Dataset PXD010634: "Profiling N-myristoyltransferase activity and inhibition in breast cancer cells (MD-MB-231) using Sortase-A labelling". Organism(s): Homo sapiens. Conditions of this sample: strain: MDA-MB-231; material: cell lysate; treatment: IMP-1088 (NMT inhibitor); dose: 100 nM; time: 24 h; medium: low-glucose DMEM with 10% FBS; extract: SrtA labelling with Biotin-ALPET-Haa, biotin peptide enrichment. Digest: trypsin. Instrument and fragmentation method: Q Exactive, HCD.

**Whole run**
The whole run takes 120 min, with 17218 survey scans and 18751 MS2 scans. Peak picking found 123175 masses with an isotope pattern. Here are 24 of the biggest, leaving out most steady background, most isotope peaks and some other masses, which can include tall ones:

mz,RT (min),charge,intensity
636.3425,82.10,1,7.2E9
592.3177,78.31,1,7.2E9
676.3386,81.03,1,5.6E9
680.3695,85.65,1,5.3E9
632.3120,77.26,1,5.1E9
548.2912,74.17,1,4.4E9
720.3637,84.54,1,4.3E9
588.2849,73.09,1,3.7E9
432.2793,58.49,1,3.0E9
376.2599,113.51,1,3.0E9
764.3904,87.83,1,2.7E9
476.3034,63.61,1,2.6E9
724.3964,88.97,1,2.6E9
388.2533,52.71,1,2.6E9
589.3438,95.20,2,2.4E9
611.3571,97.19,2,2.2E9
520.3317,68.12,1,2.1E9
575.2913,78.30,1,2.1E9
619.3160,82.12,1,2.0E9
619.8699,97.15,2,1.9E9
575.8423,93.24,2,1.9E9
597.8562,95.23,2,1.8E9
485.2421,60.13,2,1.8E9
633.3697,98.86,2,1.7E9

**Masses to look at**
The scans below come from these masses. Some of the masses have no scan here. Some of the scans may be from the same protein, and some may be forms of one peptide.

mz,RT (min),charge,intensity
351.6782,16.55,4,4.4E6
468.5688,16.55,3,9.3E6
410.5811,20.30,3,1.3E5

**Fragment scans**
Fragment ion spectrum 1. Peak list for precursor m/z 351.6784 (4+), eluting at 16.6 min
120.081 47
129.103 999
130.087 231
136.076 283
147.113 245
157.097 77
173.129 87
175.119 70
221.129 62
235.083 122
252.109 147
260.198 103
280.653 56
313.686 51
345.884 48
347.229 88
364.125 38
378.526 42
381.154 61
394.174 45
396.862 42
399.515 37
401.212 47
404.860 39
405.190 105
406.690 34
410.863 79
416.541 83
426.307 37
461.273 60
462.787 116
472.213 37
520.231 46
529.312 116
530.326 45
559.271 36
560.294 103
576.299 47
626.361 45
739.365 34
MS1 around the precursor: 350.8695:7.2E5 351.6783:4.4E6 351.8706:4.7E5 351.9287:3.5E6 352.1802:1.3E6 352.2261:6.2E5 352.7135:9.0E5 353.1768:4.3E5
Interpretation: GVNHEKYDNSLK (prob. 99%)
Labelled peaks: a(2) 129.103 | y(1)-NH3 130.087 | Imm-Y 136.076 | y(1) 147.113 | b(2) 157.097 | int. NH 252.109 | y(2) 260.198 | y(3) 347.229 | y(9)+++ 378.526 | int. NHE 381.154 | y(10)+++ 416.541 | y(4) 461.273 | b(8)++ 472.213 | b(9)-H2O++ 520.231 | y(5)-NH3 559.271 | y(5) 576.299 | y(6) 739.365

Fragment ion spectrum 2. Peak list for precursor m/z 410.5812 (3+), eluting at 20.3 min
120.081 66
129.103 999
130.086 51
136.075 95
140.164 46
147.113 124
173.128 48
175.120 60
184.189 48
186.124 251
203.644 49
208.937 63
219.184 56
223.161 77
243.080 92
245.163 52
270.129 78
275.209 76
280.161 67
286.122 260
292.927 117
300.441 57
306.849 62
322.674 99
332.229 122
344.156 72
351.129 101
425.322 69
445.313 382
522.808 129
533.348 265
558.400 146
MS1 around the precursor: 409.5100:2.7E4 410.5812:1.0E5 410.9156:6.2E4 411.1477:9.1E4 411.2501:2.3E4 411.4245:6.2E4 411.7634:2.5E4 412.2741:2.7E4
Interpretation: GKPM(+15.99)ELIIGKK (prob. 99%)
Labelled peaks: y(1)-H2O 129.103 | y(1)-NH3 130.086 | y(1) 147.113 | b(2) 186.124 | y(4)++ 223.161 | y(2) 275.209 | y(3) 332.229 | y(4) 445.313 | y(9)++ 522.808 | y(5) 558.400

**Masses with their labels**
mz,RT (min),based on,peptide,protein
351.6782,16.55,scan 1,GVNHEKYDNSLK,GAPDH
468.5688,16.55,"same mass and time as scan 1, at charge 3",GVNHEKYDNSLK,GAPDH
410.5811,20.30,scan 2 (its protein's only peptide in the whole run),GKPM(+15.99)ELIIGKK,AIP (rests on one peptide)